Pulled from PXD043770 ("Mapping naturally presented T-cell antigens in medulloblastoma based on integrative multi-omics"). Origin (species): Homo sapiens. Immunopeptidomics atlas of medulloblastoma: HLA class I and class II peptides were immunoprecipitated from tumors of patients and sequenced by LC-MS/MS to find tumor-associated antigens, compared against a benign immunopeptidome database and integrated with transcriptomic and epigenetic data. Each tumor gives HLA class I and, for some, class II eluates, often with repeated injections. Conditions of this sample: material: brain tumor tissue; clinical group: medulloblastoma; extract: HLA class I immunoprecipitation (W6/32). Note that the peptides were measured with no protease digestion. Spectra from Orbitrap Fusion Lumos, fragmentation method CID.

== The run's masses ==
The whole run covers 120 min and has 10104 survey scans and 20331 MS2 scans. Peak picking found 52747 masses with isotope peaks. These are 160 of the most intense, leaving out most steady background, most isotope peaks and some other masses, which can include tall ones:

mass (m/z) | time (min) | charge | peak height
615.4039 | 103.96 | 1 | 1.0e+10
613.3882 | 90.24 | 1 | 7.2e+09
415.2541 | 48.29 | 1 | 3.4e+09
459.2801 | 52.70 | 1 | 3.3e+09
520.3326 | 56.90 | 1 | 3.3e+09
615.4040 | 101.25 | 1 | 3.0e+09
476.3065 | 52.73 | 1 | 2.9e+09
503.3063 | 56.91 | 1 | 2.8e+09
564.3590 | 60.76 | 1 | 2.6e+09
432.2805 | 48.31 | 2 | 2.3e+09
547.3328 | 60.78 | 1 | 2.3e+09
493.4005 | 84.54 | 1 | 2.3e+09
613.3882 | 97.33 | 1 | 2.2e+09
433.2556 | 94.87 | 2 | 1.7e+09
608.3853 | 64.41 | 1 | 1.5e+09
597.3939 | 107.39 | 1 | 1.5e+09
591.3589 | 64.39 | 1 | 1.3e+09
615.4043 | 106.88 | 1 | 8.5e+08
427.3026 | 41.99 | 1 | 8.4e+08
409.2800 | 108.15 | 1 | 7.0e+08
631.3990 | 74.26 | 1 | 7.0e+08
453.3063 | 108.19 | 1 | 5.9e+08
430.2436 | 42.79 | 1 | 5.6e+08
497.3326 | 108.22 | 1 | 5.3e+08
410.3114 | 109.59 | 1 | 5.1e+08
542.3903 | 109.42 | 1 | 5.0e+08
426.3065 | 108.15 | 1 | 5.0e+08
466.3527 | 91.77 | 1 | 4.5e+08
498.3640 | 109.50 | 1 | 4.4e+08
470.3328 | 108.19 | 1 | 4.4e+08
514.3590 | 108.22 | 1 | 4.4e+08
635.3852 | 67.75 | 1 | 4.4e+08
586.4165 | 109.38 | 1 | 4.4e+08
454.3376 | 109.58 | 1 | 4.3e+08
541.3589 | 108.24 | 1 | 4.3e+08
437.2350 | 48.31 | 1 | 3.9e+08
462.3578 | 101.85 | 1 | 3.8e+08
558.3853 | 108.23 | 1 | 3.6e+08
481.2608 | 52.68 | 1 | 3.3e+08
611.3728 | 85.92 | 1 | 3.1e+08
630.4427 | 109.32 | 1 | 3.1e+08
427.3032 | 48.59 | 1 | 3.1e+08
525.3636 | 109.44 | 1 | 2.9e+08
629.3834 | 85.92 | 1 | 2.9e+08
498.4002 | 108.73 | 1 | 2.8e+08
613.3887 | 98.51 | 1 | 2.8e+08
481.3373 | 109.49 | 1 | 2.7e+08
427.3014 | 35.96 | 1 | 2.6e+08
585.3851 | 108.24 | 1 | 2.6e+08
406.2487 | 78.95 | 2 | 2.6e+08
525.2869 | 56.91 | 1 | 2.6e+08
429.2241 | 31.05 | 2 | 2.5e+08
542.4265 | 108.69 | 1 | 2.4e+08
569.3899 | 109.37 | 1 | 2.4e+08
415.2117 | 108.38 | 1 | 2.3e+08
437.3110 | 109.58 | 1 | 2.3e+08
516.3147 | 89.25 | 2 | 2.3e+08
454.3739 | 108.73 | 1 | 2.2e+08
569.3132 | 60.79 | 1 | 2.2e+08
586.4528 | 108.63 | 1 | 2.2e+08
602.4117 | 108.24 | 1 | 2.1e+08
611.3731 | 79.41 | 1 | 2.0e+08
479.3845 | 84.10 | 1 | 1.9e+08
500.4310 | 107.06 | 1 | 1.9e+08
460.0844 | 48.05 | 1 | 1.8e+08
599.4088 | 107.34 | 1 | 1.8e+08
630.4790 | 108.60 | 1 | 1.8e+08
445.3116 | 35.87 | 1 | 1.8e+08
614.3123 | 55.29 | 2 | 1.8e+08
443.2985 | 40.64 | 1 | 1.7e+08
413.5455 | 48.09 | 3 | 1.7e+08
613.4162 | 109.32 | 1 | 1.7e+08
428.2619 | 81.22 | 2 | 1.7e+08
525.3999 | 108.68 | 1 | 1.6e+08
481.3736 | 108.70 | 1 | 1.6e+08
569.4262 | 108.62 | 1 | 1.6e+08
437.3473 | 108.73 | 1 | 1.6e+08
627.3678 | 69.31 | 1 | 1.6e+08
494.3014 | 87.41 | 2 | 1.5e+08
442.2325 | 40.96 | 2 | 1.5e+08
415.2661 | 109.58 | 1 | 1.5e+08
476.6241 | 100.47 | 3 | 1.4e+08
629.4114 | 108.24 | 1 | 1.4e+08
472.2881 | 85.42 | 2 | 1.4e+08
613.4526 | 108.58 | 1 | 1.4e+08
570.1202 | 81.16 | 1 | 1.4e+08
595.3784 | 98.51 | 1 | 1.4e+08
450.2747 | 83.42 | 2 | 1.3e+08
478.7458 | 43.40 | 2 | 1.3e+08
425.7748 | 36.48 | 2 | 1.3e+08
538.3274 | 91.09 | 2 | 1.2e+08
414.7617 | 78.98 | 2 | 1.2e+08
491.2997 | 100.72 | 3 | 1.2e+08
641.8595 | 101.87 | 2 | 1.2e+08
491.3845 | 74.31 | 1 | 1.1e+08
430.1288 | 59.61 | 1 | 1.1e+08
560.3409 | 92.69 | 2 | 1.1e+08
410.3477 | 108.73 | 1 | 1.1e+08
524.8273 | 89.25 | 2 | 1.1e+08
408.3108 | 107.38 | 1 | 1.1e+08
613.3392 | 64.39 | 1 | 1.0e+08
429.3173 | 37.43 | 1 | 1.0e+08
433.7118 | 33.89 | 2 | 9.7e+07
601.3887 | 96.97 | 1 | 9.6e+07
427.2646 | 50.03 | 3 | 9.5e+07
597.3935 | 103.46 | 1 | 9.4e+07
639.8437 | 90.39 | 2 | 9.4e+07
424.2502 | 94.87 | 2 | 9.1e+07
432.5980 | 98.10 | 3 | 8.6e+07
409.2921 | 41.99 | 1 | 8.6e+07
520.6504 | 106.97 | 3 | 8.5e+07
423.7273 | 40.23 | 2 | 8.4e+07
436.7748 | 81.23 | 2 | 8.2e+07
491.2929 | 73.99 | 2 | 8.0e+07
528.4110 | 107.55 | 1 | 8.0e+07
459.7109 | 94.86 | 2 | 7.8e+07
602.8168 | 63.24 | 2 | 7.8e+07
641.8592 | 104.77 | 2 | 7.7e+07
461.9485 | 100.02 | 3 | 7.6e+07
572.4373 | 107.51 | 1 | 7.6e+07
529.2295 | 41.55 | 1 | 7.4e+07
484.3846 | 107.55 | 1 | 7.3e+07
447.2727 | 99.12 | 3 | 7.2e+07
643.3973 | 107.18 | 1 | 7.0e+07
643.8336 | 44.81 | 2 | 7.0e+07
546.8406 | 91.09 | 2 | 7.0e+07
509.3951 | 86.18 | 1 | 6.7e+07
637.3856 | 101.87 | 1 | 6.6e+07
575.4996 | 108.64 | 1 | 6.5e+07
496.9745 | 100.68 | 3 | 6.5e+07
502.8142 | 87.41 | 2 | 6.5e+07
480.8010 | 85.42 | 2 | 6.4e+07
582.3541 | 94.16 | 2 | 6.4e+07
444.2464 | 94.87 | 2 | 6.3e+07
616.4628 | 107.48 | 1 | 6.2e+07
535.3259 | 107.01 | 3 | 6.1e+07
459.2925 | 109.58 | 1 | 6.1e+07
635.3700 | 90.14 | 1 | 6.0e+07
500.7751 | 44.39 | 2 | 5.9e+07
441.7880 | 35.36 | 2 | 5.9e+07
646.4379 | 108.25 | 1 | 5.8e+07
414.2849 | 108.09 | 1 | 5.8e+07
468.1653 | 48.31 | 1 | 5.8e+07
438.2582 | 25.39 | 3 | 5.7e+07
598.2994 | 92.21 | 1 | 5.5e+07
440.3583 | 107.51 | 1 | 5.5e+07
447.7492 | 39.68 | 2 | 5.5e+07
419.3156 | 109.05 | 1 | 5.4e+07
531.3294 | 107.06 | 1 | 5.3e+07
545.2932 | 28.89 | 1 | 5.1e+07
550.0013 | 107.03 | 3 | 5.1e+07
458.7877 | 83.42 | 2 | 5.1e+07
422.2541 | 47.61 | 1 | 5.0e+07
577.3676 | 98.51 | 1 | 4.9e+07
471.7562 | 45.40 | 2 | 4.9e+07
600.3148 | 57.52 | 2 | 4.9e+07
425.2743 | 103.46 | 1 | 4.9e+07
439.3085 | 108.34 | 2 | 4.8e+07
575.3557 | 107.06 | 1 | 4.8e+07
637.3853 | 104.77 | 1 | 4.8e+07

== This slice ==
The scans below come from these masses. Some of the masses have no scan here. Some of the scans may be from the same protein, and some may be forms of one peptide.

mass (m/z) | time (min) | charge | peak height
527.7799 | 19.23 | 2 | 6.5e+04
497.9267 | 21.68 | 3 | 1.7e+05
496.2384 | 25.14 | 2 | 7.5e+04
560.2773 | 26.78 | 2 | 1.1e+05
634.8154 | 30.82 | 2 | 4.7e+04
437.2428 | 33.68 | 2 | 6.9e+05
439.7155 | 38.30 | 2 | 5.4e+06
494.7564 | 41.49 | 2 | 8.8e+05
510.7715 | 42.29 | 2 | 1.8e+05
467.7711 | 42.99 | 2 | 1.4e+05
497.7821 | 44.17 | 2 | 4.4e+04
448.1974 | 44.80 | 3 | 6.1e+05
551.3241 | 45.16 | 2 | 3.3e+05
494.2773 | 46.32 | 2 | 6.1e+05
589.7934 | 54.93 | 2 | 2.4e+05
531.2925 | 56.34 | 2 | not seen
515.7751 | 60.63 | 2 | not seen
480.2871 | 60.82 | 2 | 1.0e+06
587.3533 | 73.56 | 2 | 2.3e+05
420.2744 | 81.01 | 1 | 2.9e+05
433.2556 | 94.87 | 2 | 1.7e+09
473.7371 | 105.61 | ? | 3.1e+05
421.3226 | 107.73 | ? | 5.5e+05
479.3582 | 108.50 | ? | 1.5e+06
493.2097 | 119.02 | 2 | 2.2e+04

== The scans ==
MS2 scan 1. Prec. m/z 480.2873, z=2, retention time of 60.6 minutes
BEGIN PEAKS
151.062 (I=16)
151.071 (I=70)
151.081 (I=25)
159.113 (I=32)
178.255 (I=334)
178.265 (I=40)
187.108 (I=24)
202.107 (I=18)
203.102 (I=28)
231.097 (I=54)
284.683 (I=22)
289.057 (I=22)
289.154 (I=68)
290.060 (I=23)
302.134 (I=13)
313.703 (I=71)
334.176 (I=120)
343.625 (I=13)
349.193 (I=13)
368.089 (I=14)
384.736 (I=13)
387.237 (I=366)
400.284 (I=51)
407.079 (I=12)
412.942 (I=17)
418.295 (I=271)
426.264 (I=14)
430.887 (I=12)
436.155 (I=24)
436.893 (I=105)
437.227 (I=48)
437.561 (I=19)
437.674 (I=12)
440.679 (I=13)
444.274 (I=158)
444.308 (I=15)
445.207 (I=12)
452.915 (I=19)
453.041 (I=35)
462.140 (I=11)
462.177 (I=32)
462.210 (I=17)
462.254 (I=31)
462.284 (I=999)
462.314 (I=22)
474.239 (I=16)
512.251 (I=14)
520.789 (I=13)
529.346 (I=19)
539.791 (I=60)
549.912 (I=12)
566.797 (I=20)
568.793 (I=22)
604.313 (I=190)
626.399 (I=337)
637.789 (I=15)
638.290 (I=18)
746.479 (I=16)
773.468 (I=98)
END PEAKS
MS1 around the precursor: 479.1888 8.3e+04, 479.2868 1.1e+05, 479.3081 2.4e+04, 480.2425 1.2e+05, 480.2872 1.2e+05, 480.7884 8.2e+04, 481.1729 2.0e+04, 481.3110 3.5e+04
Identified fragments: 159.113 a2, 187.108 b2, 313.703 y6^2, 334.176 b3, 349.193 b7-H2O^2, 387.237 y7^2, 529.346 y5, 626.399 y6, 773.468 y7
Hits: {"SVFPGARLL": "high, 90%"}

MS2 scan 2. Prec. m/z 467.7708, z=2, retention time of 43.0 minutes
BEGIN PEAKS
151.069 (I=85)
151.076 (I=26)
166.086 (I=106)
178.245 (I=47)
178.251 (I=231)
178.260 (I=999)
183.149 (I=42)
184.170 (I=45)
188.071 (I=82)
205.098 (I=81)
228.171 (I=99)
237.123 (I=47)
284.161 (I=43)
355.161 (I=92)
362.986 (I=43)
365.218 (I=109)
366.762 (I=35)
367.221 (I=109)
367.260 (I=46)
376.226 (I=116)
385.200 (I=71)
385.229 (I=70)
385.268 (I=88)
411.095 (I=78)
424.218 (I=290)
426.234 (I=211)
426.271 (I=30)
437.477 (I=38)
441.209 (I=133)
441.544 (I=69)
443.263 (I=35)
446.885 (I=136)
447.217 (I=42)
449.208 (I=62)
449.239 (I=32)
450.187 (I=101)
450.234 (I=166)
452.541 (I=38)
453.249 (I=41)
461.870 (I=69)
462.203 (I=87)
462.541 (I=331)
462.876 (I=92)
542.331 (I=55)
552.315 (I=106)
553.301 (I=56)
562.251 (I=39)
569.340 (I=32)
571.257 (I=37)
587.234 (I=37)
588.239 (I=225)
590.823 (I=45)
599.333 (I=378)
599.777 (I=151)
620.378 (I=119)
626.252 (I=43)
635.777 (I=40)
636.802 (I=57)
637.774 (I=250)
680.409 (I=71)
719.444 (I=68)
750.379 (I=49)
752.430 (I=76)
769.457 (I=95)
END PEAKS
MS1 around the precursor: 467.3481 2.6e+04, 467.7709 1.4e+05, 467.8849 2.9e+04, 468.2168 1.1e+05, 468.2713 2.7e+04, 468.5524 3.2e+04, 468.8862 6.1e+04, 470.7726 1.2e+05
Identified fragments: 166.086 y1, 237.123 y2, 355.161 b4-NH3, 365.218 y3, 376.226 b8-H2O^2, 385.229 b8^2, 453.249 b5-H2O, 552.315 b6-H2O, 553.301 b6-NH3, 620.378 y6, 680.409 b7-H2O, 719.444 y7, 752.430 b8-NH3, 769.457 b8
Hits: {"QSVGVVKAF": "high, 90%"}

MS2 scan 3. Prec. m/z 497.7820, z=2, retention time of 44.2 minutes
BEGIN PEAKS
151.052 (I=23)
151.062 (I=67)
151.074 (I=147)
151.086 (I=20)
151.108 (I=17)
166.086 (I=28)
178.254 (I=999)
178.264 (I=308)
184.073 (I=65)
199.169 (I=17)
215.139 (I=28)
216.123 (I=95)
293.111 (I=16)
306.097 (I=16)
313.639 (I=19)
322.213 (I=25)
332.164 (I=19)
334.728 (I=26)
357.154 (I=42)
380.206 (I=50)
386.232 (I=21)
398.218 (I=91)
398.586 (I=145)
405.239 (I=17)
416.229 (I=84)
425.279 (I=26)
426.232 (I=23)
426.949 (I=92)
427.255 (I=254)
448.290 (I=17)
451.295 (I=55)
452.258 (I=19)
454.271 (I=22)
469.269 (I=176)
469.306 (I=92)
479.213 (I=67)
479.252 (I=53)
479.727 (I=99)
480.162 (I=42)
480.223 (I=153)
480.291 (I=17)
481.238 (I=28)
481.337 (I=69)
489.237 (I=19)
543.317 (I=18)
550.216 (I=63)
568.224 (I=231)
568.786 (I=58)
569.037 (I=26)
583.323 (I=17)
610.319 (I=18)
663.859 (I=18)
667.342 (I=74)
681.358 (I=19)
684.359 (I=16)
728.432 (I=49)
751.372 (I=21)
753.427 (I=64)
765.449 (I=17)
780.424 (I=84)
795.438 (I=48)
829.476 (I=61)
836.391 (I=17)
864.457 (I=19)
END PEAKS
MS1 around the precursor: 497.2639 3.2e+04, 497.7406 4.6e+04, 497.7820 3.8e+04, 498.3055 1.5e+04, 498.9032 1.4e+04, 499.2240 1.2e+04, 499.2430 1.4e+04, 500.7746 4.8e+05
Identified fragments: 166.086 y1, 215.139 b2, 454.271 b5-H2O, 543.317 b6, 610.319 y6, 667.342 y7, 728.432 b8, 780.424 y8, 829.476 b9, 864.457 y9-NH3
Hits: {"LTIGSAGKTF": "low, 45%", "ITIGSAGKTF": "low, 45%"}
Leucine and isoleucine cannot be told apart here.

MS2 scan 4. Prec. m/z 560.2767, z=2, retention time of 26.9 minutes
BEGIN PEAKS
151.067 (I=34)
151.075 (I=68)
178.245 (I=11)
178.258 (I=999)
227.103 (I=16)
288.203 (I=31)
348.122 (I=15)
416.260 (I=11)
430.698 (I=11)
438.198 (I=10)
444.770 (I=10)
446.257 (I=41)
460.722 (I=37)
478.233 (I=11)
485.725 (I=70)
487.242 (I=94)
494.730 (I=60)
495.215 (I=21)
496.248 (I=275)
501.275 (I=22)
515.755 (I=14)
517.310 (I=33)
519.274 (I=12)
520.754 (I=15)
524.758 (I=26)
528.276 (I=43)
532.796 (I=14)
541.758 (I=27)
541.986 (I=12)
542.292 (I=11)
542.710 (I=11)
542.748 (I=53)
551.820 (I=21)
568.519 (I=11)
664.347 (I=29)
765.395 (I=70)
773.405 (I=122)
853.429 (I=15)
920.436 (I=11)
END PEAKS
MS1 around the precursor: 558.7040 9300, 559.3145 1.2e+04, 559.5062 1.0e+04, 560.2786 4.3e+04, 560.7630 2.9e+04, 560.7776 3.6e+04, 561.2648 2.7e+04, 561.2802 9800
Identified fragments: 288.203 y2, 416.260 y3, 438.198 b5-H2O, 485.725 b9-H2O^2, 487.242 y8-H2O^2, 494.730 b9^2, 496.248 y8^2, 515.755 y9-H2O^2, 517.310 y4, 524.758 y9^2, 528.276 precursor-CH4SO^2, 664.347 y5, 765.395 y6
Hits: {"AGPETM(ox)TQRL": "very high, 99%"}

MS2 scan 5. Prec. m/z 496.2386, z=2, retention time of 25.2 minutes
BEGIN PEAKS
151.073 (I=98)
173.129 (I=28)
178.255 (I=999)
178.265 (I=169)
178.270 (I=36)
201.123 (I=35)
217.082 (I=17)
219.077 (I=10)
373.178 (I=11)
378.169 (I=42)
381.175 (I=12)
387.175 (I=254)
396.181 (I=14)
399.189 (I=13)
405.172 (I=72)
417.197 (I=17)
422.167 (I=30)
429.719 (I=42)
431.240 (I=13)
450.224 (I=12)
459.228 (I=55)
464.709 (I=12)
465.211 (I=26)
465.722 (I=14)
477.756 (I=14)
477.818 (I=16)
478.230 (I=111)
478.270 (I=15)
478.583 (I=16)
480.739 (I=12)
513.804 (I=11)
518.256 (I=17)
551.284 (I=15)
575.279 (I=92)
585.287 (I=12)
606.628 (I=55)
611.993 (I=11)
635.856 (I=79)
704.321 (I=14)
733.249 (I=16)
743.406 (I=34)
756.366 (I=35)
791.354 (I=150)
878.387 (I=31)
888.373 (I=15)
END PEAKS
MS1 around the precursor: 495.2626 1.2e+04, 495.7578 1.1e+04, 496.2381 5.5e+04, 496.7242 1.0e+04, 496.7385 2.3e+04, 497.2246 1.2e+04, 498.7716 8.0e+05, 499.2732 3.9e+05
Identified fragments: 173.129 a2, 201.123 b2, 387.175 y7-H2O^2, 396.181 y7^2, 399.189 b4-H2O, 405.172 y3, 417.197 b4, 429.719 b8^2, 518.256 y4, 575.279 y5, 704.321 y6, 743.406 b7, 791.354 y7, 878.387 y8
Hits: {"LSSEGIRDD": "very high, 99%"}

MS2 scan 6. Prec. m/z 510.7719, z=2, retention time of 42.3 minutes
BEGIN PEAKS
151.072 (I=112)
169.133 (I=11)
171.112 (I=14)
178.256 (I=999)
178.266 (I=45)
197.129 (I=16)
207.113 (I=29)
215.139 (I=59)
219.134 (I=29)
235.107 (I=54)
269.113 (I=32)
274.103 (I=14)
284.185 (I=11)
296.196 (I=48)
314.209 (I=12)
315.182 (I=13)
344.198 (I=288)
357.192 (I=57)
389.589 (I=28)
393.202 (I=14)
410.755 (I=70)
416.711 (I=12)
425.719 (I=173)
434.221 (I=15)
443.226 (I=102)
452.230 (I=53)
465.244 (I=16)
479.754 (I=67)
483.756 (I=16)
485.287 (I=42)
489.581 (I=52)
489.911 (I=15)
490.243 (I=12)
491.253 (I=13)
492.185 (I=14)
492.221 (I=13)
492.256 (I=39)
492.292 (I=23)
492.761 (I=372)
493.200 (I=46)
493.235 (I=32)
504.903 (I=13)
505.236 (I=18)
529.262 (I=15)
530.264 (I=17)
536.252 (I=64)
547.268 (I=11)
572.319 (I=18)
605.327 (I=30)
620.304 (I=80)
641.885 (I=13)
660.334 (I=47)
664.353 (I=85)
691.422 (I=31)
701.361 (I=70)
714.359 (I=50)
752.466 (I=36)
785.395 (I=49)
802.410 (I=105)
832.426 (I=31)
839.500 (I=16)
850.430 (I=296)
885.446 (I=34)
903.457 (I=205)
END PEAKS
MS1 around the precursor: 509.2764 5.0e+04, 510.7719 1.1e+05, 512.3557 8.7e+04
Identified fragments: 171.112 b2, 219.134 y2, 357.192 b3, 416.711 y7-H2O^2, 425.719 y7^2, 443.226 b8-H2O^2, 452.230 b8^2, 485.287 b4, 536.252 y5, 572.319 b5, 664.353 y6, 701.361 b6, 802.410 b7, 832.426 y7-H2O, 850.430 y7, 885.446 b8-H2O, 903.457 b8
Hits: {"GLWKSETTV": "very high, 99%"}

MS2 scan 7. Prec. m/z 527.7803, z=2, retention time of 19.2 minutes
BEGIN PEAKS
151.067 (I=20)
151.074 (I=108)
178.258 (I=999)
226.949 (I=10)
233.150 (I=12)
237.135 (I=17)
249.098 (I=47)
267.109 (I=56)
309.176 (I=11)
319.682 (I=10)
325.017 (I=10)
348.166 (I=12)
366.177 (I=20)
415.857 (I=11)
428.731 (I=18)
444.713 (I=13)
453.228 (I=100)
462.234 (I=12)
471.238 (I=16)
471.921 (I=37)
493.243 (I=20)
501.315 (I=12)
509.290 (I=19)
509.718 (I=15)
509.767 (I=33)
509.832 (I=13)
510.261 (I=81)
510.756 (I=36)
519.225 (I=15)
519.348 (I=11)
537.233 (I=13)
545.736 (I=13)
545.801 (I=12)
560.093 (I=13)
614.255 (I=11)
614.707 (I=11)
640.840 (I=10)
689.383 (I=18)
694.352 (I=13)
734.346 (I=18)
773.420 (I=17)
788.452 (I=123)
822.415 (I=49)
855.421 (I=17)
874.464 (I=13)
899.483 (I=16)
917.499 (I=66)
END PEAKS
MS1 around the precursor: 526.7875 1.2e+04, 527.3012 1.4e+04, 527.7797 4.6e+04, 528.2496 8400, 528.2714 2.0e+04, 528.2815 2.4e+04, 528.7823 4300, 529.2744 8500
Identified fragments: 233.150 y2, 249.098 b2-H2O, 267.109 b2, 348.166 b3-H2O, 366.177 b3, 453.228 b8-H2O^2, 462.234 b8^2, 689.383 y6, 694.352 b6, 788.452 y7, 822.415 b7, 899.483 y8-H2O, 917.499 y8
Hits: {"HEVKEAQTL": "very high, 99%"}

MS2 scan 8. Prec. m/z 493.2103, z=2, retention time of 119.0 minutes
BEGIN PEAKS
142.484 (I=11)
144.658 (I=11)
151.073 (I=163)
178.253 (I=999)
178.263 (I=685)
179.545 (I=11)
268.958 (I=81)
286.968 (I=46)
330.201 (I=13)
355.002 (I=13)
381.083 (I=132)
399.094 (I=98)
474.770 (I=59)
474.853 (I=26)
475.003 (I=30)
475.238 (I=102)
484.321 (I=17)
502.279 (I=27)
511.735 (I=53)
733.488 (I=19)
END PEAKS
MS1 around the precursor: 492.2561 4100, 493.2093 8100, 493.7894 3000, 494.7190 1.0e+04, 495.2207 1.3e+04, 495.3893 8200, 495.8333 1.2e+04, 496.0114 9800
Identified fragments: none made
Hits: not identified

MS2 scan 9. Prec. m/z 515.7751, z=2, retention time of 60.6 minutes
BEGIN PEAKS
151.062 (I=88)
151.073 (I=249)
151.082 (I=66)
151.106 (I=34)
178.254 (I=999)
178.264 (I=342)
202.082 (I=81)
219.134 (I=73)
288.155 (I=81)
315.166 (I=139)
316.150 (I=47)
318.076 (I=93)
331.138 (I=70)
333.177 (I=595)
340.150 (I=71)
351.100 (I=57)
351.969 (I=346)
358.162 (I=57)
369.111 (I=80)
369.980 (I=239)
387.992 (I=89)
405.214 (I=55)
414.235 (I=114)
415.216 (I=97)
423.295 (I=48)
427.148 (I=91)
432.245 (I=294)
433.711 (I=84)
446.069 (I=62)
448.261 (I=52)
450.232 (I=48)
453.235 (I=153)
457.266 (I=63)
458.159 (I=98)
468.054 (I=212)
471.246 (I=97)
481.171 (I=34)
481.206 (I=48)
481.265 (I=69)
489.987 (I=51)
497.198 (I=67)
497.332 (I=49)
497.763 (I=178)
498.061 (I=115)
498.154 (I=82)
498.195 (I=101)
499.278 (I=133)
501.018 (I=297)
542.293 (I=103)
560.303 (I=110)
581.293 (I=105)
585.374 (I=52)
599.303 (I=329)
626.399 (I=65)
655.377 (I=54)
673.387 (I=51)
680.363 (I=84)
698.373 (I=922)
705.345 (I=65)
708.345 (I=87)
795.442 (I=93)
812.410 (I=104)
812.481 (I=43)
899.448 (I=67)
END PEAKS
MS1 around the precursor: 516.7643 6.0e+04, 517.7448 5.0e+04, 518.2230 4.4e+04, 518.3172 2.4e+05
Identified fragments: 202.082 int NS, 219.134 y2, 315.166 y3-H2O, 316.150 y3-NH3, 333.177 y3, 340.150 b3-H2O, 358.162 b3, 414.235 y4-H2O, 415.216 y4-NH3, 432.245 y4, 453.235 b4-H2O, 471.246 b4, 542.293 y5-H2O, 560.303 y5, 581.293 b5-H2O, 599.303 b5, 655.377 y6-H2O, 673.387 y6, 680.363 b6-H2O, 698.373 b6, 812.410 b7, 899.448 b8
Hits: {"EEVLQVNSL": "very high, 99%"}

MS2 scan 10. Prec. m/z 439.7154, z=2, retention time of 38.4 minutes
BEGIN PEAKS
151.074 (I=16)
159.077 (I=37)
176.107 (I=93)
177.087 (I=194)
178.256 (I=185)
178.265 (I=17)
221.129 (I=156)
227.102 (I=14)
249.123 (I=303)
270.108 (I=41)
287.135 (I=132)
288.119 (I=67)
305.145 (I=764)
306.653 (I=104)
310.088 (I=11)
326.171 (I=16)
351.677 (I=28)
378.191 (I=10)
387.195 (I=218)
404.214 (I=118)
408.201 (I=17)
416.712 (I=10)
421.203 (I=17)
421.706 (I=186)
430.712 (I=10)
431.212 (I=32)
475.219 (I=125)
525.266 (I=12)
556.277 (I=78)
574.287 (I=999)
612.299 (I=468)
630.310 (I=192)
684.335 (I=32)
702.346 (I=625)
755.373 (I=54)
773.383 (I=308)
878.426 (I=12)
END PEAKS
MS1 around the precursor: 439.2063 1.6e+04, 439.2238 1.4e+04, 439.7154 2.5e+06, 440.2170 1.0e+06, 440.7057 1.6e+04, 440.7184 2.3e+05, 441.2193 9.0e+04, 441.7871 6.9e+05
Identified fragments: 159.077 y2-H2O, 177.087 y2, 221.129 a2, 227.102 int PE, 249.123 b2, 287.135 y3-H2O, 288.119 y3-NH3, 305.145 y3, 326.171 int PEV, 404.214 y4, 430.712 precursor-H2O^2, 475.219 b4, 525.266 int PEVQA, 556.277 b5-H2O, 574.287 b5, 612.299 y6-H2O, 630.310 y6, 684.335 b6-H2O, 702.346 b6, 755.373 b7-H2O, 773.383 b7, 878.426 precursor
Hits: {"FTPEVQAS": "very high, 99%"}

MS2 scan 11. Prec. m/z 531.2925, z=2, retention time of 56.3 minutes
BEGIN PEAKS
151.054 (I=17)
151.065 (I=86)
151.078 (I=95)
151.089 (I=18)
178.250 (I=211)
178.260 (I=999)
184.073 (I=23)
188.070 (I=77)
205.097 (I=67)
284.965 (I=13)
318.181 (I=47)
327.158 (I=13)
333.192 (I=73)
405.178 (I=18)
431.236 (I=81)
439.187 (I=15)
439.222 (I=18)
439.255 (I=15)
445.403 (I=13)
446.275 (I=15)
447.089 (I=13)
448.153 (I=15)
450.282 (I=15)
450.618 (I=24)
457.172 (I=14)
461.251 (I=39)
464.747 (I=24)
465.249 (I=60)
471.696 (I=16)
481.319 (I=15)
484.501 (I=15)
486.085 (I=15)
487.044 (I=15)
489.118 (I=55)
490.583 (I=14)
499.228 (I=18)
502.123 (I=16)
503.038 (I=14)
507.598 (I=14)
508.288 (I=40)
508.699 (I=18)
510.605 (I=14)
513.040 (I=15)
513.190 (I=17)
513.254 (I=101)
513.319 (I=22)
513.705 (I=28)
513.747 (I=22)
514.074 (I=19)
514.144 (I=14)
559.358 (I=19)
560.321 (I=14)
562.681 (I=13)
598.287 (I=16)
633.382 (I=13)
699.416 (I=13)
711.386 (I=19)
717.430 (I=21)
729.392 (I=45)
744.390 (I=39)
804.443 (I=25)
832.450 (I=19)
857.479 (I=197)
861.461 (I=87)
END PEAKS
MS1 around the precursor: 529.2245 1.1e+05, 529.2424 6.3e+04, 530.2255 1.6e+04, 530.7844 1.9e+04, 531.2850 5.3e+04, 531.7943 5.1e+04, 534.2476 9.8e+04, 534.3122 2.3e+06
Identified fragments: 205.097 y1, 333.192 y2, 431.236 y7^2, 461.251 y3, 560.321 y4, 711.386 b7-H2O, 729.392 b7, 804.443 y6, 857.479 b8, 861.461 y7
Hits: {"LSGPFVQKW": "very high, 99%"}

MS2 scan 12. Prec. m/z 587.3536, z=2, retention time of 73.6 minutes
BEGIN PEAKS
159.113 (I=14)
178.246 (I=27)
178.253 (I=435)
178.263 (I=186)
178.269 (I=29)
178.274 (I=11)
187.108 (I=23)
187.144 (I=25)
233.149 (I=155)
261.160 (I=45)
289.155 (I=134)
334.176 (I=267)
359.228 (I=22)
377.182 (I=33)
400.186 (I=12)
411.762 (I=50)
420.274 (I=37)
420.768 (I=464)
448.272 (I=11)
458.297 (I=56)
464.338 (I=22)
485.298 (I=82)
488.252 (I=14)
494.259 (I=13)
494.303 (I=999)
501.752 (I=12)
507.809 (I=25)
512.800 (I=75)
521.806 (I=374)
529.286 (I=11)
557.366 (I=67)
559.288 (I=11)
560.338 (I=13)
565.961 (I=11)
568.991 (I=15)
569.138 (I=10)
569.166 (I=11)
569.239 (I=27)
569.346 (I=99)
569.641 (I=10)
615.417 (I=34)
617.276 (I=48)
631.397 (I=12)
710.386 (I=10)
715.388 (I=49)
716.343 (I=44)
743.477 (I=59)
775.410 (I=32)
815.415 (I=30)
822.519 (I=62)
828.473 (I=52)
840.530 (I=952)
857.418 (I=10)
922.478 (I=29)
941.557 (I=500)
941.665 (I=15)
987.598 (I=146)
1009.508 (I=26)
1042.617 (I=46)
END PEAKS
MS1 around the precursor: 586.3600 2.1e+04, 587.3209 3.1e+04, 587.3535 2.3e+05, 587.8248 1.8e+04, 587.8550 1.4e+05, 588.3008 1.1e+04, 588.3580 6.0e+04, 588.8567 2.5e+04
Compared with scan 1, this peptide measures about 214.13 Da heavier. Recurring here: scan 1's b2 and b3. Moved by the same mass, divided by the ion's charge: scan 1's y5 to 743.477 (y7 here), y6 to 840.530 (y8 here), y6^2 to 420.768 (y8^2 here), y7 to 987.598 (y9 here), y7^2 to 494.303 (y9^2 here).
Identified fragments: 159.113 a2, 187.108 b2, 233.149 y2, 334.176 b3, 411.762 y8-H2O^2, 420.768 y8^2, 485.298 y9-H2O^2, 488.252 b5, 494.303 y9^2, 512.800 b10-H2O^2, 521.806 b10^2, 559.288 b6, 615.417 y5, 715.388 b7, 743.477 y7, 822.519 y8-H2O, 828.473 b8, 840.530 y8, 941.557 b9, 987.598 y9
Hits: {"SVFPGARLLTI": "very high, 99%"}

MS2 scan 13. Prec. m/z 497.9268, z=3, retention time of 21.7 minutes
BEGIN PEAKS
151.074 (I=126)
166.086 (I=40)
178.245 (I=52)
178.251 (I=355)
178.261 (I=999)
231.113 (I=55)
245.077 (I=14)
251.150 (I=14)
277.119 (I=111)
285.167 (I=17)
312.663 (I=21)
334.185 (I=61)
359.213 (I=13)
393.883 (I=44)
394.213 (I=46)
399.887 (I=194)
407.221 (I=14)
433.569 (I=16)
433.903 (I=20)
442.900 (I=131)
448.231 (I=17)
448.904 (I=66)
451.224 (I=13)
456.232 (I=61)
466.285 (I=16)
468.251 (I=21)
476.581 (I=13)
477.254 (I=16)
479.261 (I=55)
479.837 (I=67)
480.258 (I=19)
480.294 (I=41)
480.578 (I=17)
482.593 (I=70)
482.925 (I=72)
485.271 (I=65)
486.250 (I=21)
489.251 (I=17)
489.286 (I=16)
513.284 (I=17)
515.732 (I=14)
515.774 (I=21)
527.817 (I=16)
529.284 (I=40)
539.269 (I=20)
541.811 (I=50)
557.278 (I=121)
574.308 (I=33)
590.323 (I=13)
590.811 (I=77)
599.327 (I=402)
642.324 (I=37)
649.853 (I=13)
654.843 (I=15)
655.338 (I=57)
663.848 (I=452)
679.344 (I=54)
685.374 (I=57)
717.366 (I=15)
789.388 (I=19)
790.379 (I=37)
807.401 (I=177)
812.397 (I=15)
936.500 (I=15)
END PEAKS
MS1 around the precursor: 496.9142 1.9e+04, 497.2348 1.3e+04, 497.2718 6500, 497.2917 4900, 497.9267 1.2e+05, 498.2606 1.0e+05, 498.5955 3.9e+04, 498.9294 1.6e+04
Identified fragments: 166.086 y1, 245.077 int DE, 277.119 y2-H2O, 285.167 b2, 334.185 b6-H2O^2, 407.221 b7^2, 456.232 b4, 468.251 y7^2, 485.271 b8^2, 529.284 a5, 539.269 b5-H2O, 541.811 b9^2, 557.278 b5, 590.323 b10-H2O^2, 590.811 b10-NH3^2, 599.327 b10^2, 654.843 b11-H2O^2, 655.338 b11-NH3^2, 663.848 b11^2, 679.344 y5, 685.374 b6, 789.388 y6-H2O, 790.379 y6-NH3, 807.401 y6
Hits: {"RQGNTKQRIDEF": "very high, 99%"}

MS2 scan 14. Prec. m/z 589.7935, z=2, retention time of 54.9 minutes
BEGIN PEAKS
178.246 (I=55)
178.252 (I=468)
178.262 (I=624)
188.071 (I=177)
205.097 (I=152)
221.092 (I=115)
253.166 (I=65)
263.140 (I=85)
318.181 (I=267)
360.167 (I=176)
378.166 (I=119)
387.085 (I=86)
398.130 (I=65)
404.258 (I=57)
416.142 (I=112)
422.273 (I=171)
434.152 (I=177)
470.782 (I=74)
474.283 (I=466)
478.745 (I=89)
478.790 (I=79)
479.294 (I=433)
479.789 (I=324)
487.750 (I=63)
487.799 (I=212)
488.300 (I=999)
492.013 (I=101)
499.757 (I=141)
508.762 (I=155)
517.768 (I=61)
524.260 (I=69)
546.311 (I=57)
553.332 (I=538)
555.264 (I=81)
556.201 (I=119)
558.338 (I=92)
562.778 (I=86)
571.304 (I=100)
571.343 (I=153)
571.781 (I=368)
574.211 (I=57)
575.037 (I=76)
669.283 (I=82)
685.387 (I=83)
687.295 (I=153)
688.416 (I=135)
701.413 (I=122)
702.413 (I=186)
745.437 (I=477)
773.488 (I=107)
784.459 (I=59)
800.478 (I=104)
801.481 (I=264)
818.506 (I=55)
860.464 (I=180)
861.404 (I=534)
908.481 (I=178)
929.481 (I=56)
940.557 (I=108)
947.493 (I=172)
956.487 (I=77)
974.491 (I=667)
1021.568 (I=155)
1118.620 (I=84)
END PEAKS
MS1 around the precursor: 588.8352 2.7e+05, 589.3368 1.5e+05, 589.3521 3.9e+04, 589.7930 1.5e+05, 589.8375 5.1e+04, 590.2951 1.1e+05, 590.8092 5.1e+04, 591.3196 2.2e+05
Identified fragments: 205.097 y1, 318.181 y2, 416.142 b5-H2O, 434.152 b5, 474.283 y3, 478.745 b10-H2O^2, 487.750 b10^2, 508.762 y9-H2O^2, 517.768 y9^2, 574.211 b7-H2O, 687.295 b8-H2O, 688.416 y5, 745.437 y6, 860.464 y7, 861.404 b9, 929.481 y8-H2O, 947.493 y8, 956.487 b10-H2O, 974.491 b10
Hits: {"SGSSDGTIRLW": "very high, 99%"}

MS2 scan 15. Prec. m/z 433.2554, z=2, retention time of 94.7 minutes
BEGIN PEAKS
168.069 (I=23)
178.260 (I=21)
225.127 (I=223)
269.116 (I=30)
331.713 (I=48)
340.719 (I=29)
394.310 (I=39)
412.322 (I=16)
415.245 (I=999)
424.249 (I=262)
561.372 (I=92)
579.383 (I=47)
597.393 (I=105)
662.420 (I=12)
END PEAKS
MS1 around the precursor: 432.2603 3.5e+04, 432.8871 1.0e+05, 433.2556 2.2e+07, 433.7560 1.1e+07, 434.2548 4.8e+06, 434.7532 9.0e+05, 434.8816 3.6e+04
Identified fragments: none made
Hits: unknown

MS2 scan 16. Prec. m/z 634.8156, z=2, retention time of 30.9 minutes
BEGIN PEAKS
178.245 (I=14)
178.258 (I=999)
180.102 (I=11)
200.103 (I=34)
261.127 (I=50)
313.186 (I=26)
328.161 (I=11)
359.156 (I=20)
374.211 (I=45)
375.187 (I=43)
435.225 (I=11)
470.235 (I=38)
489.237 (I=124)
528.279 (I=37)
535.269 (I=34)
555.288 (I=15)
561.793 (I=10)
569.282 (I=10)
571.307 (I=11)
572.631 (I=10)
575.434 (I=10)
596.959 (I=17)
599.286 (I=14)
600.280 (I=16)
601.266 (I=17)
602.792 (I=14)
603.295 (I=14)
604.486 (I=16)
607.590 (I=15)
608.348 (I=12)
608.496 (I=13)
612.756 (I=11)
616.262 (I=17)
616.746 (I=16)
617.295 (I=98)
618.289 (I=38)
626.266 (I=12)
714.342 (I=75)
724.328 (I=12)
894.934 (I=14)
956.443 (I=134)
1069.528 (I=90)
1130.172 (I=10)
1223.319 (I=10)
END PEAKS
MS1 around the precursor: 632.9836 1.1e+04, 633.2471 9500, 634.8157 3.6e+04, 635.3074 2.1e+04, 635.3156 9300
Identified fragments: 200.103 b2, 313.186 b3, 328.161 y3, 528.279 y5, 535.269 y10^2, 555.288 b5, 714.342 y7, 724.328 b7-NH3, 956.443 y9, 1069.528 y10
Hits: {"AQINQGESITHA": "high, 95%"}

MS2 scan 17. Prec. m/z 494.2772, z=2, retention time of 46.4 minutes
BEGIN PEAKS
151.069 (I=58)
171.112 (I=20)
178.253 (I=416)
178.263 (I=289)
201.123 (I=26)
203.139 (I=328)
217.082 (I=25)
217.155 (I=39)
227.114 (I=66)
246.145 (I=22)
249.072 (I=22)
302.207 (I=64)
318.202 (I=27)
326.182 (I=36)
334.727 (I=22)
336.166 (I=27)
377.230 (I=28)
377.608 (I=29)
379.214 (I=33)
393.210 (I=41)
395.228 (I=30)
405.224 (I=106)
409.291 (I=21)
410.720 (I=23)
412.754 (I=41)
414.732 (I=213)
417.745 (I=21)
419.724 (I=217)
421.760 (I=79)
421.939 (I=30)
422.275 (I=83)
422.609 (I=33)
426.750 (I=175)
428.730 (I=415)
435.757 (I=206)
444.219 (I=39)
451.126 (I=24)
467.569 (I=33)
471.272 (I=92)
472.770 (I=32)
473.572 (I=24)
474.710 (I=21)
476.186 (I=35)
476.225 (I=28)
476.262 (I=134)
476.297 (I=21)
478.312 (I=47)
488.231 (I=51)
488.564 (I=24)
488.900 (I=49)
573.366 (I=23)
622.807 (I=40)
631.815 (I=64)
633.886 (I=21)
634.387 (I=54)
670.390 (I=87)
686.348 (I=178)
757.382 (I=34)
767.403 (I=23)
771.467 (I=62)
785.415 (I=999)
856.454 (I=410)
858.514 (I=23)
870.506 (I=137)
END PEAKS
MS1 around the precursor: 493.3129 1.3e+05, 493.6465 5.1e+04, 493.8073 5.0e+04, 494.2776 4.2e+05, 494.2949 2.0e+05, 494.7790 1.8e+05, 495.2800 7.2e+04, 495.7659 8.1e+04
Identified fragments: 171.112 int VA, 203.139 y2, 217.082 b2, 302.207 y3, 377.230 y7-H2O^2, 393.210 b7^2, 419.724 b8-H2O^2, 428.730 b8^2, 444.219 b4, 686.348 b6, 767.403 b7-H2O, 771.467 y7, 785.415 b7, 856.454 b8
Hits: {"SEARELVAL": "very high, 99%"}

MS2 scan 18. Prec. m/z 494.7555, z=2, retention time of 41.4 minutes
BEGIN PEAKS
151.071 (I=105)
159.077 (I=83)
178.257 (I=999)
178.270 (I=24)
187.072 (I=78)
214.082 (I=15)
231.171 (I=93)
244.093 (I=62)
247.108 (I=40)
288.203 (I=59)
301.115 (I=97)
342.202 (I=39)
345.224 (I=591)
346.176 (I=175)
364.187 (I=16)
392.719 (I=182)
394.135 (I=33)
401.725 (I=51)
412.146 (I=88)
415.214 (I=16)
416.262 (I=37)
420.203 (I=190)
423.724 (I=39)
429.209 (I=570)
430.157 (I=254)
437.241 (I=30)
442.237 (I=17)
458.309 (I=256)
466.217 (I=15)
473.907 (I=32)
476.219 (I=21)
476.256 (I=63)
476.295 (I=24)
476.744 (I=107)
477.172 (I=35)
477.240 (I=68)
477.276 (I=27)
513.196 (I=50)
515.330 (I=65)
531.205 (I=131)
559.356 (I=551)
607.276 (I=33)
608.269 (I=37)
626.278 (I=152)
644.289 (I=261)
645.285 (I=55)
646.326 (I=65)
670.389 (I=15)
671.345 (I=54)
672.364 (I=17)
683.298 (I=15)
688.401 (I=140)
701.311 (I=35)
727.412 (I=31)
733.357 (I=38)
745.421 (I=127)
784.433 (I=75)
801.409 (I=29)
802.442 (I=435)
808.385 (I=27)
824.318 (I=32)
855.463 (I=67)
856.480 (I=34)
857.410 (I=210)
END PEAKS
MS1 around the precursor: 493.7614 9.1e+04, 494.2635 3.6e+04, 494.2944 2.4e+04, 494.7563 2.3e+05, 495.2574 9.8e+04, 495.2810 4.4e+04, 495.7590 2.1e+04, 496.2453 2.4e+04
Identified fragments: 159.077 a2, 187.072 b2, 244.093 b3, 288.203 y2, 301.115 b4, 345.224 y3, 392.719 y8-H2O^2, 401.725 y8^2, 412.146 b5-H2O, 420.203 b9-H2O^2, 429.209 b9^2, 430.157 b5, 437.241 y9^2, 458.309 y4, 513.196 b6-H2O, 531.205 b6, 559.356 y5, 626.278 b7-H2O, 644.289 b7, 670.389 y6-H2O, 683.298 b8-H2O, 688.401 y6, 701.311 b8, 727.412 y7-H2O, 745.421 y7, 784.433 y8-H2O, 802.442 y8, 855.463 y9-H2O, 857.410 b9
Hits: {"DAGGETLGRL": "very high, 99%"}

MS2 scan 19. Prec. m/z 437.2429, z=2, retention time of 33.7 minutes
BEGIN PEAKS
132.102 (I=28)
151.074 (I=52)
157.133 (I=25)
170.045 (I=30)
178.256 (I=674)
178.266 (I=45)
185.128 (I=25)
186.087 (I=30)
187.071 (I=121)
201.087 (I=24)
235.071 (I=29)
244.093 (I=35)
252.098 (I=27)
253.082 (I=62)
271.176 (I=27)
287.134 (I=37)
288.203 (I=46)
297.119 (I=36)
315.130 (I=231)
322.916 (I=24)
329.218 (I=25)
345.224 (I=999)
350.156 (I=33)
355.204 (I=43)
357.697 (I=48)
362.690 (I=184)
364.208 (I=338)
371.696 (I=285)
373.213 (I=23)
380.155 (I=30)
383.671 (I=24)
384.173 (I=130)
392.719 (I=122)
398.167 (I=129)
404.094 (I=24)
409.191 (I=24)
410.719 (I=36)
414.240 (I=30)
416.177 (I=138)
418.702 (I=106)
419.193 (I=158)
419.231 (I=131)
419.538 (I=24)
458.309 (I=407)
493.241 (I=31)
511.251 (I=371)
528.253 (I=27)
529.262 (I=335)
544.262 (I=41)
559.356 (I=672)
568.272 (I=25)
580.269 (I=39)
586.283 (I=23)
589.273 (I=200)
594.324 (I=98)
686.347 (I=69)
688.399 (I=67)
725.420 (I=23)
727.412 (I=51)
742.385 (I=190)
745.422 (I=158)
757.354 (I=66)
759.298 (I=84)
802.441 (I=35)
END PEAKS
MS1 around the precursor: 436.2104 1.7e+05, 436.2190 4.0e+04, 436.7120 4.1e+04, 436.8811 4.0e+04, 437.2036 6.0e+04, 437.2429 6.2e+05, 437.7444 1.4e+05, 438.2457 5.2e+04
Compared with scan 18, the neutral mass is about 115.03 Da lighter. Shared peaks include scan 18's y2, y3, y4, y5, y6, y7 and y8. Shifted by that mass: that scan's b4 to 186.087 (b3 here), b5 to 315.130 (b4 here), b6 to 416.177 (b5 here), b7 to 529.262 (b6 here), b8 to 586.283 (b7 here).
Identified fragments: 132.102 y1, 186.087 b3, 187.071 int GE, 244.093 int GGE, 271.176 y2-NH3, 287.134 a4, 288.203 y2, 297.119 b4-H2O, 315.130 b4, 345.224 y3, 362.690 b8-H2O^2, 364.208 y7-H2O^2, 371.696 b8^2, 373.213 y7^2, 392.719 y8-H2O^2, 398.167 b5-H2O, 416.177 b5, 458.309 y4, 511.251 b6-H2O, 529.262 b6, 559.356 y5, 568.272 b7-H2O, 586.283 b7, 688.399 y6, 727.412 y7-H2O, 742.385 b8, 745.422 y7, 802.441 y8
Hits: {"AGGETLGRL": "very high, 99%"}

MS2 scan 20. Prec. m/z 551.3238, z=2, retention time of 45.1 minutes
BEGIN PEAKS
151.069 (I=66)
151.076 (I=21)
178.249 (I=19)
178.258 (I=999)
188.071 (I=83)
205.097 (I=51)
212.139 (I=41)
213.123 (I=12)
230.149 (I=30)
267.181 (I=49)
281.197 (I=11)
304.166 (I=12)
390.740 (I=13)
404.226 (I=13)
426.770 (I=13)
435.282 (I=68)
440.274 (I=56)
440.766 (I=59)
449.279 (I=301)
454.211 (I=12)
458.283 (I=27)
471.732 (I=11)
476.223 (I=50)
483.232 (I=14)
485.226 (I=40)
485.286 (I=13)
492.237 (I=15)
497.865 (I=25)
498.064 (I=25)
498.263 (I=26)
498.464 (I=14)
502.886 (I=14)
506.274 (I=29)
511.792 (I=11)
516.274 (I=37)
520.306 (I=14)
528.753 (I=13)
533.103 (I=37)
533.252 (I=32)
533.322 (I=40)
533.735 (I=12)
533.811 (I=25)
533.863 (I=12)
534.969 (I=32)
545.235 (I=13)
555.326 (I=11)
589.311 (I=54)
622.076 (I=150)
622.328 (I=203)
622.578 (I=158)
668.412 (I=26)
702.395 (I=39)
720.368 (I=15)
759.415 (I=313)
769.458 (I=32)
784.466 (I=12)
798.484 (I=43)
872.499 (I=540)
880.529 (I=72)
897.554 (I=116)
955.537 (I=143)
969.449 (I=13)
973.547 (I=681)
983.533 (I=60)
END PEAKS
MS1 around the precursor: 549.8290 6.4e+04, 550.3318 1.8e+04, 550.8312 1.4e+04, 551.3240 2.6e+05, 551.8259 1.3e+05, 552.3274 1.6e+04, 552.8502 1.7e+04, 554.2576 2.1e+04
Identified fragments: 205.097 y1, 212.139 b2-H2O, 213.123 b2-NH3, 230.149 b2, 304.166 y2, 390.740 b7-H2O^2, 440.274 b8-H2O^2, 440.766 b8-NH3^2, 449.279 b8^2, 589.311 y4, 702.395 y5, 759.415 y6, 798.484 b7, 872.499 y7, 880.529 b8-NH3, 897.554 b8, 955.537 y8-H2O, 973.547 y8
Hits: {"KTIGLREVW": "very high, 99%"}

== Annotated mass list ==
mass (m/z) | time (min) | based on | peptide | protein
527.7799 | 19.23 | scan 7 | HEVKEAQTL | MACF1
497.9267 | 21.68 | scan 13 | RQGNTKQRIDEF | MSN (or a close relative)
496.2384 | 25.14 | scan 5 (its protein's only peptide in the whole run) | LSSEGIRDD | EZR (rests on one peptide)
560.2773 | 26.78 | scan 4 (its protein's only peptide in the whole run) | AGPETM(ox)TQRL | AK1 (rests on one peptide)
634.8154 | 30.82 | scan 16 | AQINQGESITHA | CAP1
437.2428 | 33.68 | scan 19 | AGGETLGRL | HBG2 (or a close relative)
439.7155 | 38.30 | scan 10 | FTPEVQAS | HBG2 (or a close relative)
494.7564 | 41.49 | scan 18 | DAGGETLGRL | HBG2 (or a close relative)
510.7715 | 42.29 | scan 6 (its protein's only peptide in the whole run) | GLWKSETTV | ADGRA2 (rests on one peptide)
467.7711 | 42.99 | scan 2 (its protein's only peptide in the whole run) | QSVGVVKAF | HERC2 (rests on one peptide)
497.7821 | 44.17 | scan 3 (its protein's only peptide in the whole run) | LTIGSAGKTF (I or L uncertain) | KYAT1 (or a close relative) (rests on one peptide)
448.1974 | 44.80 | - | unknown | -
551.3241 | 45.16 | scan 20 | KTIGLREVW | MSN (or a close relative)
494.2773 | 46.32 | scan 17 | SEARELVAL | CYP1B1
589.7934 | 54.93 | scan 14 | SGSSDGTIRLW | WDR48
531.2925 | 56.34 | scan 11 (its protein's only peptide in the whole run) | LSGPFVQKW | GART (rests on one peptide)
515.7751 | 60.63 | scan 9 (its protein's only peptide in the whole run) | EEVLQVNSL | ESYT1 (rests on one peptide)
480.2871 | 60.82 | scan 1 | SVFPGARLL | CARM1
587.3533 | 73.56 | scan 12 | SVFPGARLLTI | CARM1
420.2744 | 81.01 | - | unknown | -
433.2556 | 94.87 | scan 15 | unknown | -
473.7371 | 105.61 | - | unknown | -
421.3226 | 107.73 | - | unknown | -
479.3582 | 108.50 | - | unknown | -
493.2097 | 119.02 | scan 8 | unknown | -

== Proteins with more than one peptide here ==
- Scans 1 and 12: 2 peptides of Histone-arginine methyltransferase CARM1 (CARM1, Q86X55). These scans cover residues 30-40 of its 608 residues.
- Scans 10, 18 and 19: 3 peptides of Hemoglobin subunit gamma-2 (HBG2, P69892). These scans cover residues 23-32 and 123-130 of its 147 residues. Each could also come from a close relative.
- Scans 13 and 20: 2 peptides of Moesin (MSN, P26038). These scans cover residues 35-43 and 563-574 of its 577 residues. Each could also come from a close relative.